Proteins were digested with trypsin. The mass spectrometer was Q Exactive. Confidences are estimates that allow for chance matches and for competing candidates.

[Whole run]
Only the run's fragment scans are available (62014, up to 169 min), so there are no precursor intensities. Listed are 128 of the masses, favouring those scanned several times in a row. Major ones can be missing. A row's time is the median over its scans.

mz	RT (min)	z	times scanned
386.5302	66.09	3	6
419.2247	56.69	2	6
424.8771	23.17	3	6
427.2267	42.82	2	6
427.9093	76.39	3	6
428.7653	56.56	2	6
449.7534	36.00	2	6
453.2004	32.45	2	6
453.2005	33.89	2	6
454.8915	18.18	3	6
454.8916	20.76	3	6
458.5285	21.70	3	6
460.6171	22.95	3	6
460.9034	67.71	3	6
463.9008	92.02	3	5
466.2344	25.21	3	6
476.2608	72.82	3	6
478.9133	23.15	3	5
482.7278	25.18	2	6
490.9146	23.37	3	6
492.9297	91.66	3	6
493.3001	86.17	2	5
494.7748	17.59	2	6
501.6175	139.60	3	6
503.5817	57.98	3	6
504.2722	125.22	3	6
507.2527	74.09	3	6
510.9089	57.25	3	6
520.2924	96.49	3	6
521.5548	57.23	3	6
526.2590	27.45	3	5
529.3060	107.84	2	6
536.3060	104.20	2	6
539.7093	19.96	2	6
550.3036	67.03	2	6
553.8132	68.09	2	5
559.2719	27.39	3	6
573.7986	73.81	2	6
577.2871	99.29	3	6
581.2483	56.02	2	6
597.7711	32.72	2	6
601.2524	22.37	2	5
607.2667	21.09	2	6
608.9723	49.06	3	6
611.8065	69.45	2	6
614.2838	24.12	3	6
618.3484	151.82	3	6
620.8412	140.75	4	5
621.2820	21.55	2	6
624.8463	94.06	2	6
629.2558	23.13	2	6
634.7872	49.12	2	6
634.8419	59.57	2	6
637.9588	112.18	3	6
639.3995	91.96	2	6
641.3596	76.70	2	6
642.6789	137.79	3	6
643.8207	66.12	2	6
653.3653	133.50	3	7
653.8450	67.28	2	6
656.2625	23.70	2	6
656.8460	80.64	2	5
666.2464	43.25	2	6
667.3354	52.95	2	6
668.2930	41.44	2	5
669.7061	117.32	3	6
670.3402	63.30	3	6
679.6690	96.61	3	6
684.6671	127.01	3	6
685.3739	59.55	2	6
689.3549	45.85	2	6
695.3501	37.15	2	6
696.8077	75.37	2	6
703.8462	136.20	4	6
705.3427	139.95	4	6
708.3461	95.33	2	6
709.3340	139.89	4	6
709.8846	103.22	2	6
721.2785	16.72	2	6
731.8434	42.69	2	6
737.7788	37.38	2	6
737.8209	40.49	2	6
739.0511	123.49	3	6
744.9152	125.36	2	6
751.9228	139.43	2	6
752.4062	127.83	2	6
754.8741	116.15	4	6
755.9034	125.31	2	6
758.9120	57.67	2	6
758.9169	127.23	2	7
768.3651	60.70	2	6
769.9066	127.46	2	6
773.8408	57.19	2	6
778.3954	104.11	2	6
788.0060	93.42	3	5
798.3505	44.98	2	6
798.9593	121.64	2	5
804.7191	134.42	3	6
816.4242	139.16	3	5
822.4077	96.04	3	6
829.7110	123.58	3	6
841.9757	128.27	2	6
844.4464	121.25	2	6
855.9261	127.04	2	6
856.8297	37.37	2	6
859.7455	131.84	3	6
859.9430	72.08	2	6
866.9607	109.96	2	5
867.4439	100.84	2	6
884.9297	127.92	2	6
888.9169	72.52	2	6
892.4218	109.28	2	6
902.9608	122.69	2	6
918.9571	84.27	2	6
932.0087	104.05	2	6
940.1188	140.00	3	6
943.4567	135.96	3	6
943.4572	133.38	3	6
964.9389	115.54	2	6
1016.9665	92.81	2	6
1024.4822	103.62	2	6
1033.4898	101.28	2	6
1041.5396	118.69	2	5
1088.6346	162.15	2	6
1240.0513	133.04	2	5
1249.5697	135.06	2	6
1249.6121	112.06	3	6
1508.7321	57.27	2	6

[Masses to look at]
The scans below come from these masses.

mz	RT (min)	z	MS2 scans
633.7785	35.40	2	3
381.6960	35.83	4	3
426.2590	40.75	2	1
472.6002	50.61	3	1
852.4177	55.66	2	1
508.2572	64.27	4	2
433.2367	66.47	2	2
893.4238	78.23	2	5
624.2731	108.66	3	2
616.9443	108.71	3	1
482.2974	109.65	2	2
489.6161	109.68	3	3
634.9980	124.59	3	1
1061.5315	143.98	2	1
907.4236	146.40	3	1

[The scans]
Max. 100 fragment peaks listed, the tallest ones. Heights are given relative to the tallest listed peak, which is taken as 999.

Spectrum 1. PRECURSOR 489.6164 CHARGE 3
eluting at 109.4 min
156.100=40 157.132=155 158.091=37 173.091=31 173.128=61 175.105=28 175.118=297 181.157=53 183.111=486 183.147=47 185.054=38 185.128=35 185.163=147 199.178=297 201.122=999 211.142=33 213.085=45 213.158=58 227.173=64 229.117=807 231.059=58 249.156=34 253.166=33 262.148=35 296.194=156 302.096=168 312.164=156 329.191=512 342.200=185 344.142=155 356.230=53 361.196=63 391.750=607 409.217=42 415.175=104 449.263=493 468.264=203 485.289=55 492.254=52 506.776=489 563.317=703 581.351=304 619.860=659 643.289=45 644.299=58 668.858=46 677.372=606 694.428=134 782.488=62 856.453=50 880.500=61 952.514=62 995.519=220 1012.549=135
Labelled peaks:
175.118 → y1 +R
329.191 → y3 +PG
485.289 → y4 +R
356.230 → y6^2 +LI
782.488 → y7 +A
391.750 → y7^2
449.263 → y8^2 +D
1012.549 → y9 +D
506.776 → y9^2
563.317 → y10^2 +L
619.860 → y11^2 +I
677.372 → y12^2 +D
229.117 → b2 +LD
342.200 → b3 +I
158.091 → y1-NH3
312.164 → y3-NH3
468.264 → y4-NH3
581.351 → y5-NH3
694.428 → y6-NH3
880.500 → y8-NH3
995.519 → y9-NH3
668.858 → y12-NH3^2
201.122 → a2
157.132 → int. AL-CO
185.128 → int. AL
199.178 → int. IL-CO
227.173 → int. IL
231.059 → int. DD
302.096 → int. DDA
344.142 → int. LDD
Rank 1: LDILDDALIRPGR
Confidence: 99%

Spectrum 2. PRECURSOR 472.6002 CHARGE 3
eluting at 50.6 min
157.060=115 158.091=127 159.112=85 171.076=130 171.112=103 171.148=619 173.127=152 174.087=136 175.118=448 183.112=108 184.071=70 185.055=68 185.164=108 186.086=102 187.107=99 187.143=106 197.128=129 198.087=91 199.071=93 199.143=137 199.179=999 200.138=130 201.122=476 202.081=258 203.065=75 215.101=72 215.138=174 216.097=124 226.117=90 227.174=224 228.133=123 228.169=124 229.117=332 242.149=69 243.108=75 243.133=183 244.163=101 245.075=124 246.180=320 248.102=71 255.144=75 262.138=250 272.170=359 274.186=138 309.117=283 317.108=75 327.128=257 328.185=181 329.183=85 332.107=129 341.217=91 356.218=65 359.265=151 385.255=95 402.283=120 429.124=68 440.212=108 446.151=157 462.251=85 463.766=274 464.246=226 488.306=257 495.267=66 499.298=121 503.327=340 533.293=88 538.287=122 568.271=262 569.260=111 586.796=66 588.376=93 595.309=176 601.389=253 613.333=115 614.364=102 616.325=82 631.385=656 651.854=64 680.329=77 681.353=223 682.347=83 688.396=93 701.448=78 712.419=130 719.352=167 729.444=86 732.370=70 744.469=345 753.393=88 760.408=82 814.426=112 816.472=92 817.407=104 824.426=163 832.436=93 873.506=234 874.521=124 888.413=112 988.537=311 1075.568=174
Labelled peaks:
175.118 → y1 +R
274.186 → y2 +V
503.327 → y4 +SK[Methyl]
631.385 → y5 +Q
744.469 → y6 +I
873.506 → y7 +E
988.537 → y8 +D
1075.568 → y9 +S
538.287 → y9^2
595.309 → y10^2 +N
651.854 → y11^2 +I
227.174 → b2 +II
341.217 → b3 +N
158.091 → y1-NH3
200.138 → y3-NH3^2
614.364 → y5-NH3
586.796 → y10-NH3^2
199.179 → a2
317.108 → int. NSD
329.183 → int. IQS
332.107 → int. SDE
446.151 → int. NSDE
Rank 1: IINSDEIQSK[Methyl]VR
Confidence: 60%

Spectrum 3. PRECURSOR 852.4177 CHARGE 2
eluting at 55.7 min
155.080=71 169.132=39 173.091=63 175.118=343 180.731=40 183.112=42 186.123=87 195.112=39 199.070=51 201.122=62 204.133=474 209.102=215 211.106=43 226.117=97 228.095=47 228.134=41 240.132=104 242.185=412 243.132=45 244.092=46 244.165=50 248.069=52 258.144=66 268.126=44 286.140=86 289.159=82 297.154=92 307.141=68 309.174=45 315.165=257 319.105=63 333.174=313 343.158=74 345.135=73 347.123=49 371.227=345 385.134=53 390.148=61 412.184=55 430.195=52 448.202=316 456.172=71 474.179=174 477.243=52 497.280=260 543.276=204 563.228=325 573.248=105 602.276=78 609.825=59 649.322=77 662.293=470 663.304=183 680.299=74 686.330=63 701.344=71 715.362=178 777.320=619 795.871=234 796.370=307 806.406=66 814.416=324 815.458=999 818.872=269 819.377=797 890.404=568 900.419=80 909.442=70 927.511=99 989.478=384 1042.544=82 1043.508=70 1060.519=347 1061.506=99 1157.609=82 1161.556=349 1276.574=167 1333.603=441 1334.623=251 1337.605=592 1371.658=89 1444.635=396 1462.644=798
Labelled peaks: none
Rank 1: unidentified

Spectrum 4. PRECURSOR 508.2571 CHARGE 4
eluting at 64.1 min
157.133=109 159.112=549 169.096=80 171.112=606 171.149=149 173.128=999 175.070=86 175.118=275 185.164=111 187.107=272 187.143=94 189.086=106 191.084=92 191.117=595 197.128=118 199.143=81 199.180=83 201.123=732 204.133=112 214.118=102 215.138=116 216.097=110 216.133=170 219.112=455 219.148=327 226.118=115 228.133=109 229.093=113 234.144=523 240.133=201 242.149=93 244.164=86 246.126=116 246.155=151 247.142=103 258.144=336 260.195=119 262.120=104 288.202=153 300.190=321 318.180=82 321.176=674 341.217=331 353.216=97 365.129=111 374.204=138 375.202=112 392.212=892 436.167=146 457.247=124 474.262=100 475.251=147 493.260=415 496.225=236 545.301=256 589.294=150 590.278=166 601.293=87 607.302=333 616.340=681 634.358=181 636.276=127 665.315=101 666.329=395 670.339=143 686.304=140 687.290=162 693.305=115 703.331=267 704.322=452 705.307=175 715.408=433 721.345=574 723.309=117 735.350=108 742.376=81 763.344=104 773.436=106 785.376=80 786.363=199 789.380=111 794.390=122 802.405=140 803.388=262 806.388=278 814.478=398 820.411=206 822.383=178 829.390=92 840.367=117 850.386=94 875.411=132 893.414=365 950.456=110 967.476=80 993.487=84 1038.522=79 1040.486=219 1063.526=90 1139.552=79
Labelled peaks:
234.144 → y2 +SK
321.176 → y3 +S
392.212 → y4 +A
493.260 → y5 +T
607.302 → y6 +N
721.345 → y7 +N
820.411 → y8 +V
967.476 → y9 +F
1038.522 → y10 +A
187.107 → b2 +VS
300.190 → b3 +I
806.388 → b7
893.414 → b8 +S
1063.526 → b10 +VA
216.133 → y2-H2O
374.204 → y4-H2O
475.251 → y5-H2O
589.294 → y6-H2O
590.278 → y6-NH3
703.331 → y7-H2O
704.322 → y7-NH3
802.405 → y8-H2O
803.388 → y8-NH3
950.456 → y9-NH3
169.096 → b2-H2O
875.411 → b8-H2O
159.112 → a2
240.133 → int. SVA-H2O
258.144 → int. SVA
318.180 → int. VAF
Rank 1: VSIM[Oxidation]KAC[Carbamidomethyl]SVAFVNNTASSK
Confidence: 99%

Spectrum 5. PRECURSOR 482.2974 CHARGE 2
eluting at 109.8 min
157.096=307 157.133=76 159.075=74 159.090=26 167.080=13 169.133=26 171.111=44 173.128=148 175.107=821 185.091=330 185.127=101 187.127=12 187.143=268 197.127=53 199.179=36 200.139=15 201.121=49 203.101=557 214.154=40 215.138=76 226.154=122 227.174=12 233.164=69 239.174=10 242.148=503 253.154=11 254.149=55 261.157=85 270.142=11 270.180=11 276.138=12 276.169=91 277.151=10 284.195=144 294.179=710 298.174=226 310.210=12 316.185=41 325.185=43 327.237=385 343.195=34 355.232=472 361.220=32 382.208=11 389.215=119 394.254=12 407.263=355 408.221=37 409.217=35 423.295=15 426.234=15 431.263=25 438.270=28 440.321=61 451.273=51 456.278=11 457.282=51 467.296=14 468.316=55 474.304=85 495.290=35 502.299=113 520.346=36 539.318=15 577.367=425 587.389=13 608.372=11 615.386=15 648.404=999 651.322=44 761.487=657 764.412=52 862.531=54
Labelled peaks:
294.179 → y2 +FK
407.263 → y3 +I
520.346 → y4 +I
577.367 → y5 +G
648.404 → y6 +A
761.487 → y7 +I
862.531 → y8 +T
203.101 → b2 +TT
316.185 → b3 +I
276.169 → y2-H2O
277.151 → y2-NH3
185.091 → b2-H2O
298.174 → b3-H2O
426.234 → b5-H2O
539.318 → b6-H2O
175.107 → a2
157.133 → int. IA-CO
171.111 → int. GI
185.127 → int. IA
187.143 → int. TI-CO
197.127 → int. TI-H2O
199.179 → int. II-CO
215.138 → int. TI
227.174 → int. II
233.164 → int. IF-CO
242.148 → int. IAG
261.157 → int. IF
284.195 → int. GII
343.195 → int. TIAG
355.232 → int. IAGI
431.263 → int. GIIF
Rank 1: TTIAGIIFK
Confidence: 50%
Other contenders: TTLAGLLFK [50%]

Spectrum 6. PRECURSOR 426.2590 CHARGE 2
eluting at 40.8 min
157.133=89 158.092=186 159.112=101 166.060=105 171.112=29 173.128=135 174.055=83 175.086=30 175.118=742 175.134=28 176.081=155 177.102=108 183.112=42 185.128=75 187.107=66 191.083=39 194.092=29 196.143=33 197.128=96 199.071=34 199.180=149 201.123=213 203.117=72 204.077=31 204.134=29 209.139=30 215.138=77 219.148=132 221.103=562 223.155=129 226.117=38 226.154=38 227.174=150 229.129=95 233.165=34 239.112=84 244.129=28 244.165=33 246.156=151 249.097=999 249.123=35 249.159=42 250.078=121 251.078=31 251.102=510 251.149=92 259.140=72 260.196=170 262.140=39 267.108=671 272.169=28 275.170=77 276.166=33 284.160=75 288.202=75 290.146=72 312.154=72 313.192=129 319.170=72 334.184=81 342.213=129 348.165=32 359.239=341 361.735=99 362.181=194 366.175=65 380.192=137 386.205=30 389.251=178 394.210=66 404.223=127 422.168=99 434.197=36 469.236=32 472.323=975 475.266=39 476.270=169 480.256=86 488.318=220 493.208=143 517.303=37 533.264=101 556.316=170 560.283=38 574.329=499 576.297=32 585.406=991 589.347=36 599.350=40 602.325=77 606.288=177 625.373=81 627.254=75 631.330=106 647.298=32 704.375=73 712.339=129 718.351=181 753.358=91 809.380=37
Labelled peaks:
175.118 → y1 +R
246.156 → y2 +A
359.239 → y3 +L
472.323 → y4 +L
585.406 → y5 +I
361.735 → y6^2 +H
267.108 → b2 +EH
380.192 → b3 +I
158.092 → y1-NH3
229.129 → y2-NH3
342.213 → y3-NH3
249.097 → b2-H2O
362.181 → b3-H2O
475.266 → b4-H2O
239.112 → a2
157.133 → int. LA-CO
185.128 → int. LA
199.180 → int. IL-CO
223.155 → int. HI-CO
227.174 → int. IL
251.149 → int. HI
Rank 1: EHILLAR
Confidence: 95%

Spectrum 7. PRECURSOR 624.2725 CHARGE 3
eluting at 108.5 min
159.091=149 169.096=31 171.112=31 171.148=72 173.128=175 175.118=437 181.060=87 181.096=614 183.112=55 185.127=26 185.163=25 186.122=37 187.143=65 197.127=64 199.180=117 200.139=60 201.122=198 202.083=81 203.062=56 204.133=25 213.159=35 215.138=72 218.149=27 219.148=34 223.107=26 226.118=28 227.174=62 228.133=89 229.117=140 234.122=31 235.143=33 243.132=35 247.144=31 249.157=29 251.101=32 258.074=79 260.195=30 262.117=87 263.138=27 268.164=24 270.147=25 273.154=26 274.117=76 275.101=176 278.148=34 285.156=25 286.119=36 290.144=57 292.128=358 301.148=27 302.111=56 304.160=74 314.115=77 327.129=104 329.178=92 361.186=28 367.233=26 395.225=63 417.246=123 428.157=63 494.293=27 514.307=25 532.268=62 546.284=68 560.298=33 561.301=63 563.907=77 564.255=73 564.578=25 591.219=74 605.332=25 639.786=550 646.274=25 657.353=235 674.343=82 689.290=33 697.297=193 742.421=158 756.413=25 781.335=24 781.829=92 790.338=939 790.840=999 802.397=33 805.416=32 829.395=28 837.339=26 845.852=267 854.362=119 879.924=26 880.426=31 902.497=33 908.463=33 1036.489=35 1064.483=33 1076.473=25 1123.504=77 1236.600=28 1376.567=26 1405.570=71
Labelled peaks:
175.118 → y1 +R
304.160 → y2 +E
417.246 → y3 +I
546.284 → y4 +E
674.343 → y5 +Q
802.397 → y6 +Q
697.297 → y11^2
790.338 → y12^2 +W
854.362 → y13^2 +Q
292.128 → b2 +YQ
1376.567 → y11-NH3
781.335 → y12-H2O^2
781.829 → y12-NH3^2
845.852 → y13-NH3^2
274.117 → b2-H2O
275.101 → b2-NH3
159.091 → W immonium
790.840 → y12^2+i
Rank 1: YQWDSGYFQQEIER with a sodium ion in place of a proton (+21.982 Da) (unlocalised)
Confidence: 90%

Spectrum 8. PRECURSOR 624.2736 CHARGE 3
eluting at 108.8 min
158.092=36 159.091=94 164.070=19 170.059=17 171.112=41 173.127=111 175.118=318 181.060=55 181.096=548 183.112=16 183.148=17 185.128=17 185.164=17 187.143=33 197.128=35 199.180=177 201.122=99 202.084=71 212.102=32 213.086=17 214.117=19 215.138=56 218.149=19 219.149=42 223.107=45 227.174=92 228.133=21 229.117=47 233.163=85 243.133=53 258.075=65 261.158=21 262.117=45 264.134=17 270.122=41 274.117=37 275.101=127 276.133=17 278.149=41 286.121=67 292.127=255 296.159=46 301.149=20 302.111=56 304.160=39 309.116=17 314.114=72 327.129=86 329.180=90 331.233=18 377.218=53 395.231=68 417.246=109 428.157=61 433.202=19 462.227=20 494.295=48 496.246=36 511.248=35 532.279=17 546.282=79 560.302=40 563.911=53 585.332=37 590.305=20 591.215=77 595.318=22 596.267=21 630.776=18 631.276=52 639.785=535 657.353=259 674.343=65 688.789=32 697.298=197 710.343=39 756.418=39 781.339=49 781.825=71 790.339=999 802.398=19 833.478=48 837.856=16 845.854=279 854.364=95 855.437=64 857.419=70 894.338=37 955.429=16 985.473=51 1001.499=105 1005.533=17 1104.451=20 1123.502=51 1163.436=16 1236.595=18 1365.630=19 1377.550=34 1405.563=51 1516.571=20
The same neutral mass and time as scan 7, whose y2, y3, y4, y5, y6, y11^2, y12^2 and y13^2 are here too. So this is probably the same peptide, though this scan can't settle it alone.
Labelled peaks: none
Rank 1: unknown

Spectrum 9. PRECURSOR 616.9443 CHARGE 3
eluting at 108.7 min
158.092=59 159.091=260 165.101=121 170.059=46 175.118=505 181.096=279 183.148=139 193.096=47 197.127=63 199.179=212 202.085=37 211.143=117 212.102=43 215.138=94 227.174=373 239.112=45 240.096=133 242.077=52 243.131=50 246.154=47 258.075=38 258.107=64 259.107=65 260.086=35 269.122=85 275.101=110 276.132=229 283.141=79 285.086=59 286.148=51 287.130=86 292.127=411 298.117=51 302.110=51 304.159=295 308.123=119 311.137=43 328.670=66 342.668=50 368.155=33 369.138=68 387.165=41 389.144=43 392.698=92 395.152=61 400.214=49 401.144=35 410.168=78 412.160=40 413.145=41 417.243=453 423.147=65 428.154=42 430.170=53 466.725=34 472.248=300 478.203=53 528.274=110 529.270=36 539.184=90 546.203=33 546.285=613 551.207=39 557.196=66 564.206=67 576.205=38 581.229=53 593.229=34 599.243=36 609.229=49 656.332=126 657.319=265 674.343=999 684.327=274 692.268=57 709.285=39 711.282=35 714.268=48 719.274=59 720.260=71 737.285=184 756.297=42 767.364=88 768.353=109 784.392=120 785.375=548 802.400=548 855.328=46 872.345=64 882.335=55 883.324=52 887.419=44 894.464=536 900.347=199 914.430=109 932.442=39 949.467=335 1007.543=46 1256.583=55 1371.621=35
Compared with scan 7, the neutral mass is about 21.98 Da lighter. Shared peaks include that scan's b2, y1, y2, y3, y4, y5 and y6.
Labelled peaks:
175.118 → y1 +R
304.159 → y2 +E
417.243 → y3 +I
546.285 → y4 +E
674.343 → y5 +Q
802.400 → y6 +Q
949.467 → y7 +F
1256.583 → y10 +SGY
1371.621 → y11 +D
292.127 → b2 +YQ
478.203 → b3 +W
593.229 → b4 +D
737.285 → b6 +SG
900.347 → b7 +Y
158.092 → y1-NH3
286.148 → y2-H2O
287.130 → y2-NH3
400.214 → y3-NH3
528.274 → y4-H2O
656.332 → y5-H2O
657.319 → y5-NH3
328.670 → y5-H2O^2
784.392 → y6-H2O
785.375 → y6-NH3
392.698 → y6-H2O^2
932.442 → y7-NH3
466.725 → y7-NH3^2
275.101 → b2-NH3
576.205 → b4-NH3
719.274 → b6-H2O
720.260 → b6-NH3
882.335 → b7-H2O
883.324 → b7-NH3
709.285 → a6
215.138 → int. EI-CO
240.096 → int. QE-H2O
242.077 → int. DSG-H2O
243.131 → int. EI
258.107 → int. QE
260.086 → int. DSG
276.132 → int. FQ
283.141 → int. YF-CO
302.110 → int. WD
308.123 → int. SGY
311.137 → int. YF
368.155 → int. GYF
389.144 → int. WDS
423.147 → int. DSGY
430.170 → int. QWD
159.091 → W immonium
Rank 1: YQWDSGYFQQEIER
Confidence: 99%

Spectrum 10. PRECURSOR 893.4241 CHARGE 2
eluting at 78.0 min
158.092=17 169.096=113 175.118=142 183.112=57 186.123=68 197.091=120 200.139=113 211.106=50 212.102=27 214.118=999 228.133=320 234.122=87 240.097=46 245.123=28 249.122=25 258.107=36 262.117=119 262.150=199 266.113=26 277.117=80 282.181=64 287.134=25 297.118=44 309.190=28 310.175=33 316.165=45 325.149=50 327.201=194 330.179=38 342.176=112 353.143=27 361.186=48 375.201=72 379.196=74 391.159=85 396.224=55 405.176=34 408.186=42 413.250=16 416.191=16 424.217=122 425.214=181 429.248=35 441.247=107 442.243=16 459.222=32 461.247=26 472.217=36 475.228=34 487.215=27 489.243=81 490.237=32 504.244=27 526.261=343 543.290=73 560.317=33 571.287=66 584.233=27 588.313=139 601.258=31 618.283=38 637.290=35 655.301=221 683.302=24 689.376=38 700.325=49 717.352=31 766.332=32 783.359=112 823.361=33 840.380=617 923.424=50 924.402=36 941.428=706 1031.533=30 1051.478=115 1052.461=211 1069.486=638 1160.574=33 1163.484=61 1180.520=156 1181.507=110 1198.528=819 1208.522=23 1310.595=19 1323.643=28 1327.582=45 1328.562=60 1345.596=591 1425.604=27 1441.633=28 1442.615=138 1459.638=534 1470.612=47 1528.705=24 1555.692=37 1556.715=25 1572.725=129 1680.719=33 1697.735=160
Labelled peaks:
175.118 → y1 +R
262.150 → y2 +S
1198.528 → y11
1345.596 → y12 +F
1459.638 → y13 +N
1572.725 → y14 +L
214.118 → b2 +VN
327.201 → b3 +L
441.247 → b4 +N
588.313 → b5 +F
1310.595 → b12
158.092 → y1-NH3
245.123 → y2-NH3
459.222 → y4-NH3
700.325 → y7-H2O
1180.520 → y11-H2O
1181.507 → y11-NH3
1327.582 → y12-H2O
1328.562 → y12-NH3
1441.633 → y13-H2O
1442.615 → y13-NH3
1555.692 → y14-NH3
197.091 → b2-NH3
309.190 → b3-H2O
310.175 → b3-NH3
424.217 → b4-NH3
571.287 → b5-NH3
1051.478 → b9-NH3
186.123 → a2
413.250 → a4
560.317 → a5
200.139 → int. NL-CO
228.133 → int. NL
234.122 → int. NF-CO
262.117 → int. NF
342.176 → int. NLN
361.186 → int. NFV
375.201 → int. LNF
489.243 → int. NLNF
Rank 1: VNLNFVDQ[Deamidated]HNGAVDSR
Confidence: 55%
Other contenders: VNLNFVDQHN[Deamidated]GAVDSR [25%]

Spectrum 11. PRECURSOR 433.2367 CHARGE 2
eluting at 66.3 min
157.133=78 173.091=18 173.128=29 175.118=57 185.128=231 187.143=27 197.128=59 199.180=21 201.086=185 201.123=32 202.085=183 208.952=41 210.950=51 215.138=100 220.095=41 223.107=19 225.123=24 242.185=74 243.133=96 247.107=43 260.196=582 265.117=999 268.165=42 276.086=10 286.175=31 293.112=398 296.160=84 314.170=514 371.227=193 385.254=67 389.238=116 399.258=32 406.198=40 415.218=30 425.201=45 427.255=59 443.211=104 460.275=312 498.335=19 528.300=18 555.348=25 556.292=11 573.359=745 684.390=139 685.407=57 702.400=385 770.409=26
Labelled peaks:
260.196 → y2 +LK
389.238 → y3 +E
460.275 → y4 +A
573.359 → y5 +L
702.400 → y6 +E
293.112 → b2 +YE
406.198 → b3 +L
242.185 → y2-H2O
371.227 → y3-H2O
555.348 → y5-H2O
684.390 → y6-H2O
265.117 → a2
157.133 → int. LA-CO
173.091 → int. AE-CO
185.128 → int. LA
201.086 → int. AE
215.138 → int. EL-CO
225.123 → int. EL-H2O
243.133 → int. EL
296.160 → int. ELA-H2O
314.170 → int. ELA
427.255 → int. LAEL
443.211 → int. ELAE
Rank 1: YELAELK
Confidence: 98%

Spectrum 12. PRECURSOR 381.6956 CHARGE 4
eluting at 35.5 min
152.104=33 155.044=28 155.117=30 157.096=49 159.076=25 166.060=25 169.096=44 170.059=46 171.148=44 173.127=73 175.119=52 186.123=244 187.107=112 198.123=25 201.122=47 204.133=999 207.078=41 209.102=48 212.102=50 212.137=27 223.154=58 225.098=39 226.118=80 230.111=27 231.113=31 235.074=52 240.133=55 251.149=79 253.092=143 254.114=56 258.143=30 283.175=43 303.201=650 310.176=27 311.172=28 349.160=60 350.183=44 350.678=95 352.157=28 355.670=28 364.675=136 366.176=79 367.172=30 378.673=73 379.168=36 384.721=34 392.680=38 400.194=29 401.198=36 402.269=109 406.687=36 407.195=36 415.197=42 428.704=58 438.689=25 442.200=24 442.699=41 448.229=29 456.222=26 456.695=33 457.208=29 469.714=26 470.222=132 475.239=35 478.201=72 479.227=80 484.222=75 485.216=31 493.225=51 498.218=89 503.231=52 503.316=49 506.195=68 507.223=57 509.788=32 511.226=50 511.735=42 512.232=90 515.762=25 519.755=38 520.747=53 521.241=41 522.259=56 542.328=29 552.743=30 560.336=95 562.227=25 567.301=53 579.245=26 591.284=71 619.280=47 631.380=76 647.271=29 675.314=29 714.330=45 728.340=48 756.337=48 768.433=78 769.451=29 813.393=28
Labelled peaks:
204.133 → y2 +GK
303.201 → y3 +V
152.104 → y3^2
402.269 → y4 +V
503.316 → y5 +T
560.336 → y6 +G
631.380 → y7 +A
768.433 → y8 +H
384.721 → y8^2
509.788 → y10^2 +HI
567.301 → y11^2 +D
235.074 → b2 +M[Dioxidation]A
506.195 → b5 +GVD
756.337 → b7 +HI
378.673 → b7^2
511.226 → b10^2 +HAG
186.123 → y2-H2O
187.107 → y2-NH3
542.328 → y6-H2O
552.743 → b11-H2O^2
207.078 → a2
728.340 → a7
157.096 → int. GV
159.076 → int. GT
173.127 → int. TV-CO
201.122 → int. TV
209.102 → int. HA
212.102 → int. AGT-H2O
223.154 → int. HI-CO
225.098 → int. DH-CO
230.111 → int. AGT
240.133 → int. GTV-H2O
251.149 → int. HI
253.092 → int. DH
258.143 → int. GTV
352.157 → int. VDH
366.176 → int. DHI
367.172 → int. HAGT
503.231 → int. DHIH
Rank 1: M[Dioxidation]AGVDHIHAGTVVGK
Confidence: 85%

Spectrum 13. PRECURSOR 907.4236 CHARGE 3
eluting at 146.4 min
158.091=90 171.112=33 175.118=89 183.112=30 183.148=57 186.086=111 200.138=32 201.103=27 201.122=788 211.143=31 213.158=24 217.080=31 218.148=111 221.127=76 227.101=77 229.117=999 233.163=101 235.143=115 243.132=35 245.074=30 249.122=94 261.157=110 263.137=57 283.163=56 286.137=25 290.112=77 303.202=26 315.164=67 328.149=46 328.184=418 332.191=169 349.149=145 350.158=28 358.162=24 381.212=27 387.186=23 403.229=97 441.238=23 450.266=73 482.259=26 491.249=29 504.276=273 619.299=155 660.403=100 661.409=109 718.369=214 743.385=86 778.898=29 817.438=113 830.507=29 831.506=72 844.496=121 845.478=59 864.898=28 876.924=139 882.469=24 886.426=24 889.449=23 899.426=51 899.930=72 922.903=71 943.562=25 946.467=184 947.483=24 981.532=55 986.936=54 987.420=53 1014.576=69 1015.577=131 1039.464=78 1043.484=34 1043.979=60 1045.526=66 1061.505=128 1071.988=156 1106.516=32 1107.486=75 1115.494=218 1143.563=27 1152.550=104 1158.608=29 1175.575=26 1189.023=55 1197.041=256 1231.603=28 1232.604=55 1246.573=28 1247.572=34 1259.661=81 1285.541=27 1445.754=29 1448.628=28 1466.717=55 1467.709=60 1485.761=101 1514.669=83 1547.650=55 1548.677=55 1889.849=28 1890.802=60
Labelled peaks:
864.898 → y15^2
986.936 → y17^2 +ED
1043.484 → y18^2 +L
1071.988 → y19^2 +G
1115.494 → y20^2 +S
1197.041 → y21^2 +Y
1246.573 → y22^2 +V
229.117 → b2 +DL
328.184 → b3 +V
491.249 → b4 +Y
1175.575 → y10-NH3
1231.603 → y11-H2O
1232.604 → y11-NH3
1106.516 → y20-H2O^2
201.122 → a2
387.186 → int. SGLE
1043.979 → y18^2+i
Rank 1: DLVYSGLEDTM[Oxidation]CKGMQETVETARK
Confidence: 70%
Other contenders: DLVYSGLEDTMCKGM[Oxidation]QETVETARK [15%]

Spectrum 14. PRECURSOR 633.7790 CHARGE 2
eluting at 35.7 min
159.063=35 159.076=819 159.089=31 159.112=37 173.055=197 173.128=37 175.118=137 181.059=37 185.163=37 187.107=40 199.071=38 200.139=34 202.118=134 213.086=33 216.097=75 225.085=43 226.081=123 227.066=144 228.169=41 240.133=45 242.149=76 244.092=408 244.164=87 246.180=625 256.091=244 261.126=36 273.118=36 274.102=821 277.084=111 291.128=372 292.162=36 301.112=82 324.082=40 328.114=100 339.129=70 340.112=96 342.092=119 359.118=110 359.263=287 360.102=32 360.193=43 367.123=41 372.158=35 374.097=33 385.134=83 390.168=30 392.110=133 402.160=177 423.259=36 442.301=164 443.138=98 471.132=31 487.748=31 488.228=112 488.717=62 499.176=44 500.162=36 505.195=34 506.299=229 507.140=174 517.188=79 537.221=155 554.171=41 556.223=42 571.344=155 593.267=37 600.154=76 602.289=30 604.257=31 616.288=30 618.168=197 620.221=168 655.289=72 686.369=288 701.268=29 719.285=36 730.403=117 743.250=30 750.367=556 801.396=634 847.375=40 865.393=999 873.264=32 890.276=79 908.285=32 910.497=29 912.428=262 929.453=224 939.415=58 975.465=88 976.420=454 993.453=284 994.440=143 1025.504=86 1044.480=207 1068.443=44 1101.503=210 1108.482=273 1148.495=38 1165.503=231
Labelled peaks:
246.180 → y2 +VK
359.263 → y3 +L
506.299 → y4 +M[Oxidation]
750.367 → y6 +DE
865.393 → y7 +D
993.453 → y8 +Q
274.102 → b3 +AN[Deamidated]S
402.160 → b4 +Q
517.188 → b5 +D
908.285 → b8 +DEM[Oxidation]
228.169 → y2-H2O
442.301 → y4-CH4SO
571.344 → y5-CH4SO
686.369 → y6-CH4SO
801.396 → y7-CH4SO
929.453 → y8-CH4SO
976.420 → y8-NH3
488.228 → y8-H2O^2
488.717 → y8-NH3^2
256.091 → b3-H2O
385.134 → b4-NH3
499.176 → b5-H2O
500.162 → b5-NH3
743.250 → b7-H2O
890.276 → b8-H2O
159.076 → a2
216.097 → int. SQ
244.092 → int. QD
261.126 → int. M[Oxidation]L
277.084 → int. EM[Oxidation]
342.092 → int. DDE-H2O
359.118 → int. QDD
360.102 → int. DDE
360.193 → int. M[Oxidation]LV
372.158 → int. EM[Oxidation]L-H2O
374.097 → int. DEM[Oxidation]-H2O
390.168 → int. EM[Oxidation]L
392.110 → int. DEM[Oxidation]
505.195 → int. DEM[Oxidation]L
507.140 → int. DDEM[Oxidation]
Rank 1: AN[Deamidated]SQDDEM[Oxidation]LVK
Confidence: 90%
Other contenders: ASNQ[Deamidated]DDEM[Oxidation]LVK [5%]

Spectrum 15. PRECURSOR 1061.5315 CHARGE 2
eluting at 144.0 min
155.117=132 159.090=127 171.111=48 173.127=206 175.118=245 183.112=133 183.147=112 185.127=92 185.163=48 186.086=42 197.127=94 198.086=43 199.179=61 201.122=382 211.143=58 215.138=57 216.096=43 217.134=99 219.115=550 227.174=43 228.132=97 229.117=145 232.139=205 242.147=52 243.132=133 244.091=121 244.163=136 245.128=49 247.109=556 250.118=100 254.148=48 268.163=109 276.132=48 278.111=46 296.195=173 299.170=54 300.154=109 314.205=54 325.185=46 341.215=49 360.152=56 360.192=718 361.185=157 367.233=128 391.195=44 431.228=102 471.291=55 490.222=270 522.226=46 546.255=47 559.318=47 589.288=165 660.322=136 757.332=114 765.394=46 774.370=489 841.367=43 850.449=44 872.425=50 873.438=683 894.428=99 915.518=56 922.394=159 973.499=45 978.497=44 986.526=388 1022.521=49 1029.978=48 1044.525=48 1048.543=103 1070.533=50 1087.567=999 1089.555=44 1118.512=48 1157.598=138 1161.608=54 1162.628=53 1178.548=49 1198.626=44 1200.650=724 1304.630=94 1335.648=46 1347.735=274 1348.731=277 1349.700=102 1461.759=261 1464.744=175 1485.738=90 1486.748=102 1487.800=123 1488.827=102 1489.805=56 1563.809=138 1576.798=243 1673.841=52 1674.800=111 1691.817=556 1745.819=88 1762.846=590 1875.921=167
Labelled peaks:
660.322 → y6
1087.567 → y11
1200.650 → y12 +I
1347.735 → y13 +F
1461.759 → y14 +N
1576.798 → y15 +D
1691.817 → y16 +D
1762.846 → y17 +A
1875.921 → y18 +L
247.109 → b2 +M[Oxidation]V
360.192 → b3 +L
431.228 → b4 +A
546.255 → b5 +D
922.394 → b8 +DNF
1070.533 → y11-NH3
1674.800 → y16-NH3
1745.819 → y17-NH3
183.112 → b2-CH4SO
296.195 → b3-CH4SO
367.233 → b4-CH4SO
219.115 → a2
171.111 → int. AV
173.127 → int. IS-CO
185.127 → int. LA
201.122 → int. IS
228.132 → int. VGA
229.117 → int. VE
300.154 → int. LAD
314.205 → int. ISI
341.215 → int. IVGA
1348.731 → y13+i
Rank 1: M[Oxidation]VLADDNFISIVGAVEEGRA
Confidence: 90%

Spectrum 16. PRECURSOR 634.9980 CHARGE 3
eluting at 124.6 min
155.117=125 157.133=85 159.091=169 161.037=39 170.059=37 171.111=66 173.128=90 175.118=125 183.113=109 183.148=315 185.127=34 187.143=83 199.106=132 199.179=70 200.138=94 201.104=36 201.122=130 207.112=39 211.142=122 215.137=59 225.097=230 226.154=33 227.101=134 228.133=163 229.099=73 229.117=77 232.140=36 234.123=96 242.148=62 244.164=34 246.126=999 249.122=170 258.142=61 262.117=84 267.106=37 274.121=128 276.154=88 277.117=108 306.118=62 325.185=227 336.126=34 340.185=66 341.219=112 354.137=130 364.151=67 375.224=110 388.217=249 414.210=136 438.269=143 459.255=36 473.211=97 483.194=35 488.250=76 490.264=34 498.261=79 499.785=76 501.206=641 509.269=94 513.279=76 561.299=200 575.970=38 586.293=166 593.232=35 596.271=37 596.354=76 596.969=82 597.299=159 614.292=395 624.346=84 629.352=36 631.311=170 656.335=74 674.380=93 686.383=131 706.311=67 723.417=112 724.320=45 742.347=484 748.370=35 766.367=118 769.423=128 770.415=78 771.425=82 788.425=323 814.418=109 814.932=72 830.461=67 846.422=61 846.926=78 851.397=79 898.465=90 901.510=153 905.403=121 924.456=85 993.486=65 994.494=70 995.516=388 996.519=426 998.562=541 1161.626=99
Labelled peaks:
276.154 → y2 +EK
375.224 → y3 +V
561.299 → y4 +W
674.380 → y5 +L
788.425 → y6 +N
901.510 → y7 +I
998.562 → y8 +P
499.785 → y8^2
1161.626 → y9 +Y
225.097 → b2 +HS
354.137 → b3 +E
501.206 → b4 +F
614.292 → b5 +I
742.347 → b6 +Q
905.403 → b7 +Y
814.418 → b13^2
258.142 → y2-H2O
770.415 → y6-H2O
336.126 → b3-H2O
483.194 → b4-H2O
473.211 → a4
586.293 → a5
325.185 → int. PIN
364.151 → int. SEF
414.210 → int. NLW
438.269 → int. PINL
488.250 → int. YPIN
513.279 → int. NLWV
624.346 → int. PINLW
723.417 → int. PINLWV
159.091 → W immonium
Rank 1: HSEFIQYPINLWVEK
Confidence: 99%

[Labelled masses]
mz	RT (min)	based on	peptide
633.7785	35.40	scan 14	AN[Deamidated]SQDDEM[Oxidation]LVK (site uncertain)
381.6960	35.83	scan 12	M[Dioxidation]AGVDHIHAGTVVGK
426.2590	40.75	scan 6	EHILLAR
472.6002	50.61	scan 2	IINSDEIQSK[Methyl]VR (uncertain)
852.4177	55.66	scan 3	no label
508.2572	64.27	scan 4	VSIM[Oxidation]KAC[Carbamidomethyl]SVAFVNNTASSK
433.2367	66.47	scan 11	YELAELK
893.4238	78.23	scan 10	VNLNFVDQ[Deamidated]HNGAVDSR (uncertain)
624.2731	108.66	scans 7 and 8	YQWDSGYFQQEIER with a sodium ion in place of a proton (+21.982 Da); the site is not settled
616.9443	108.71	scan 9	YQWDSGYFQQEIER
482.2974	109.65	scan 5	TTIAGIIFK (I or L uncertain)
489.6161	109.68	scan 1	LDILDDALIRPGR
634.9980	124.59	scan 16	HSEFIQYPINLWVEK
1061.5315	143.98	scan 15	M[Oxidation]VLADDNFISIVGAVEEGRA
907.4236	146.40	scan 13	DLVYSGLEDTM[Oxidation]CKGMQETVETARK (site uncertain)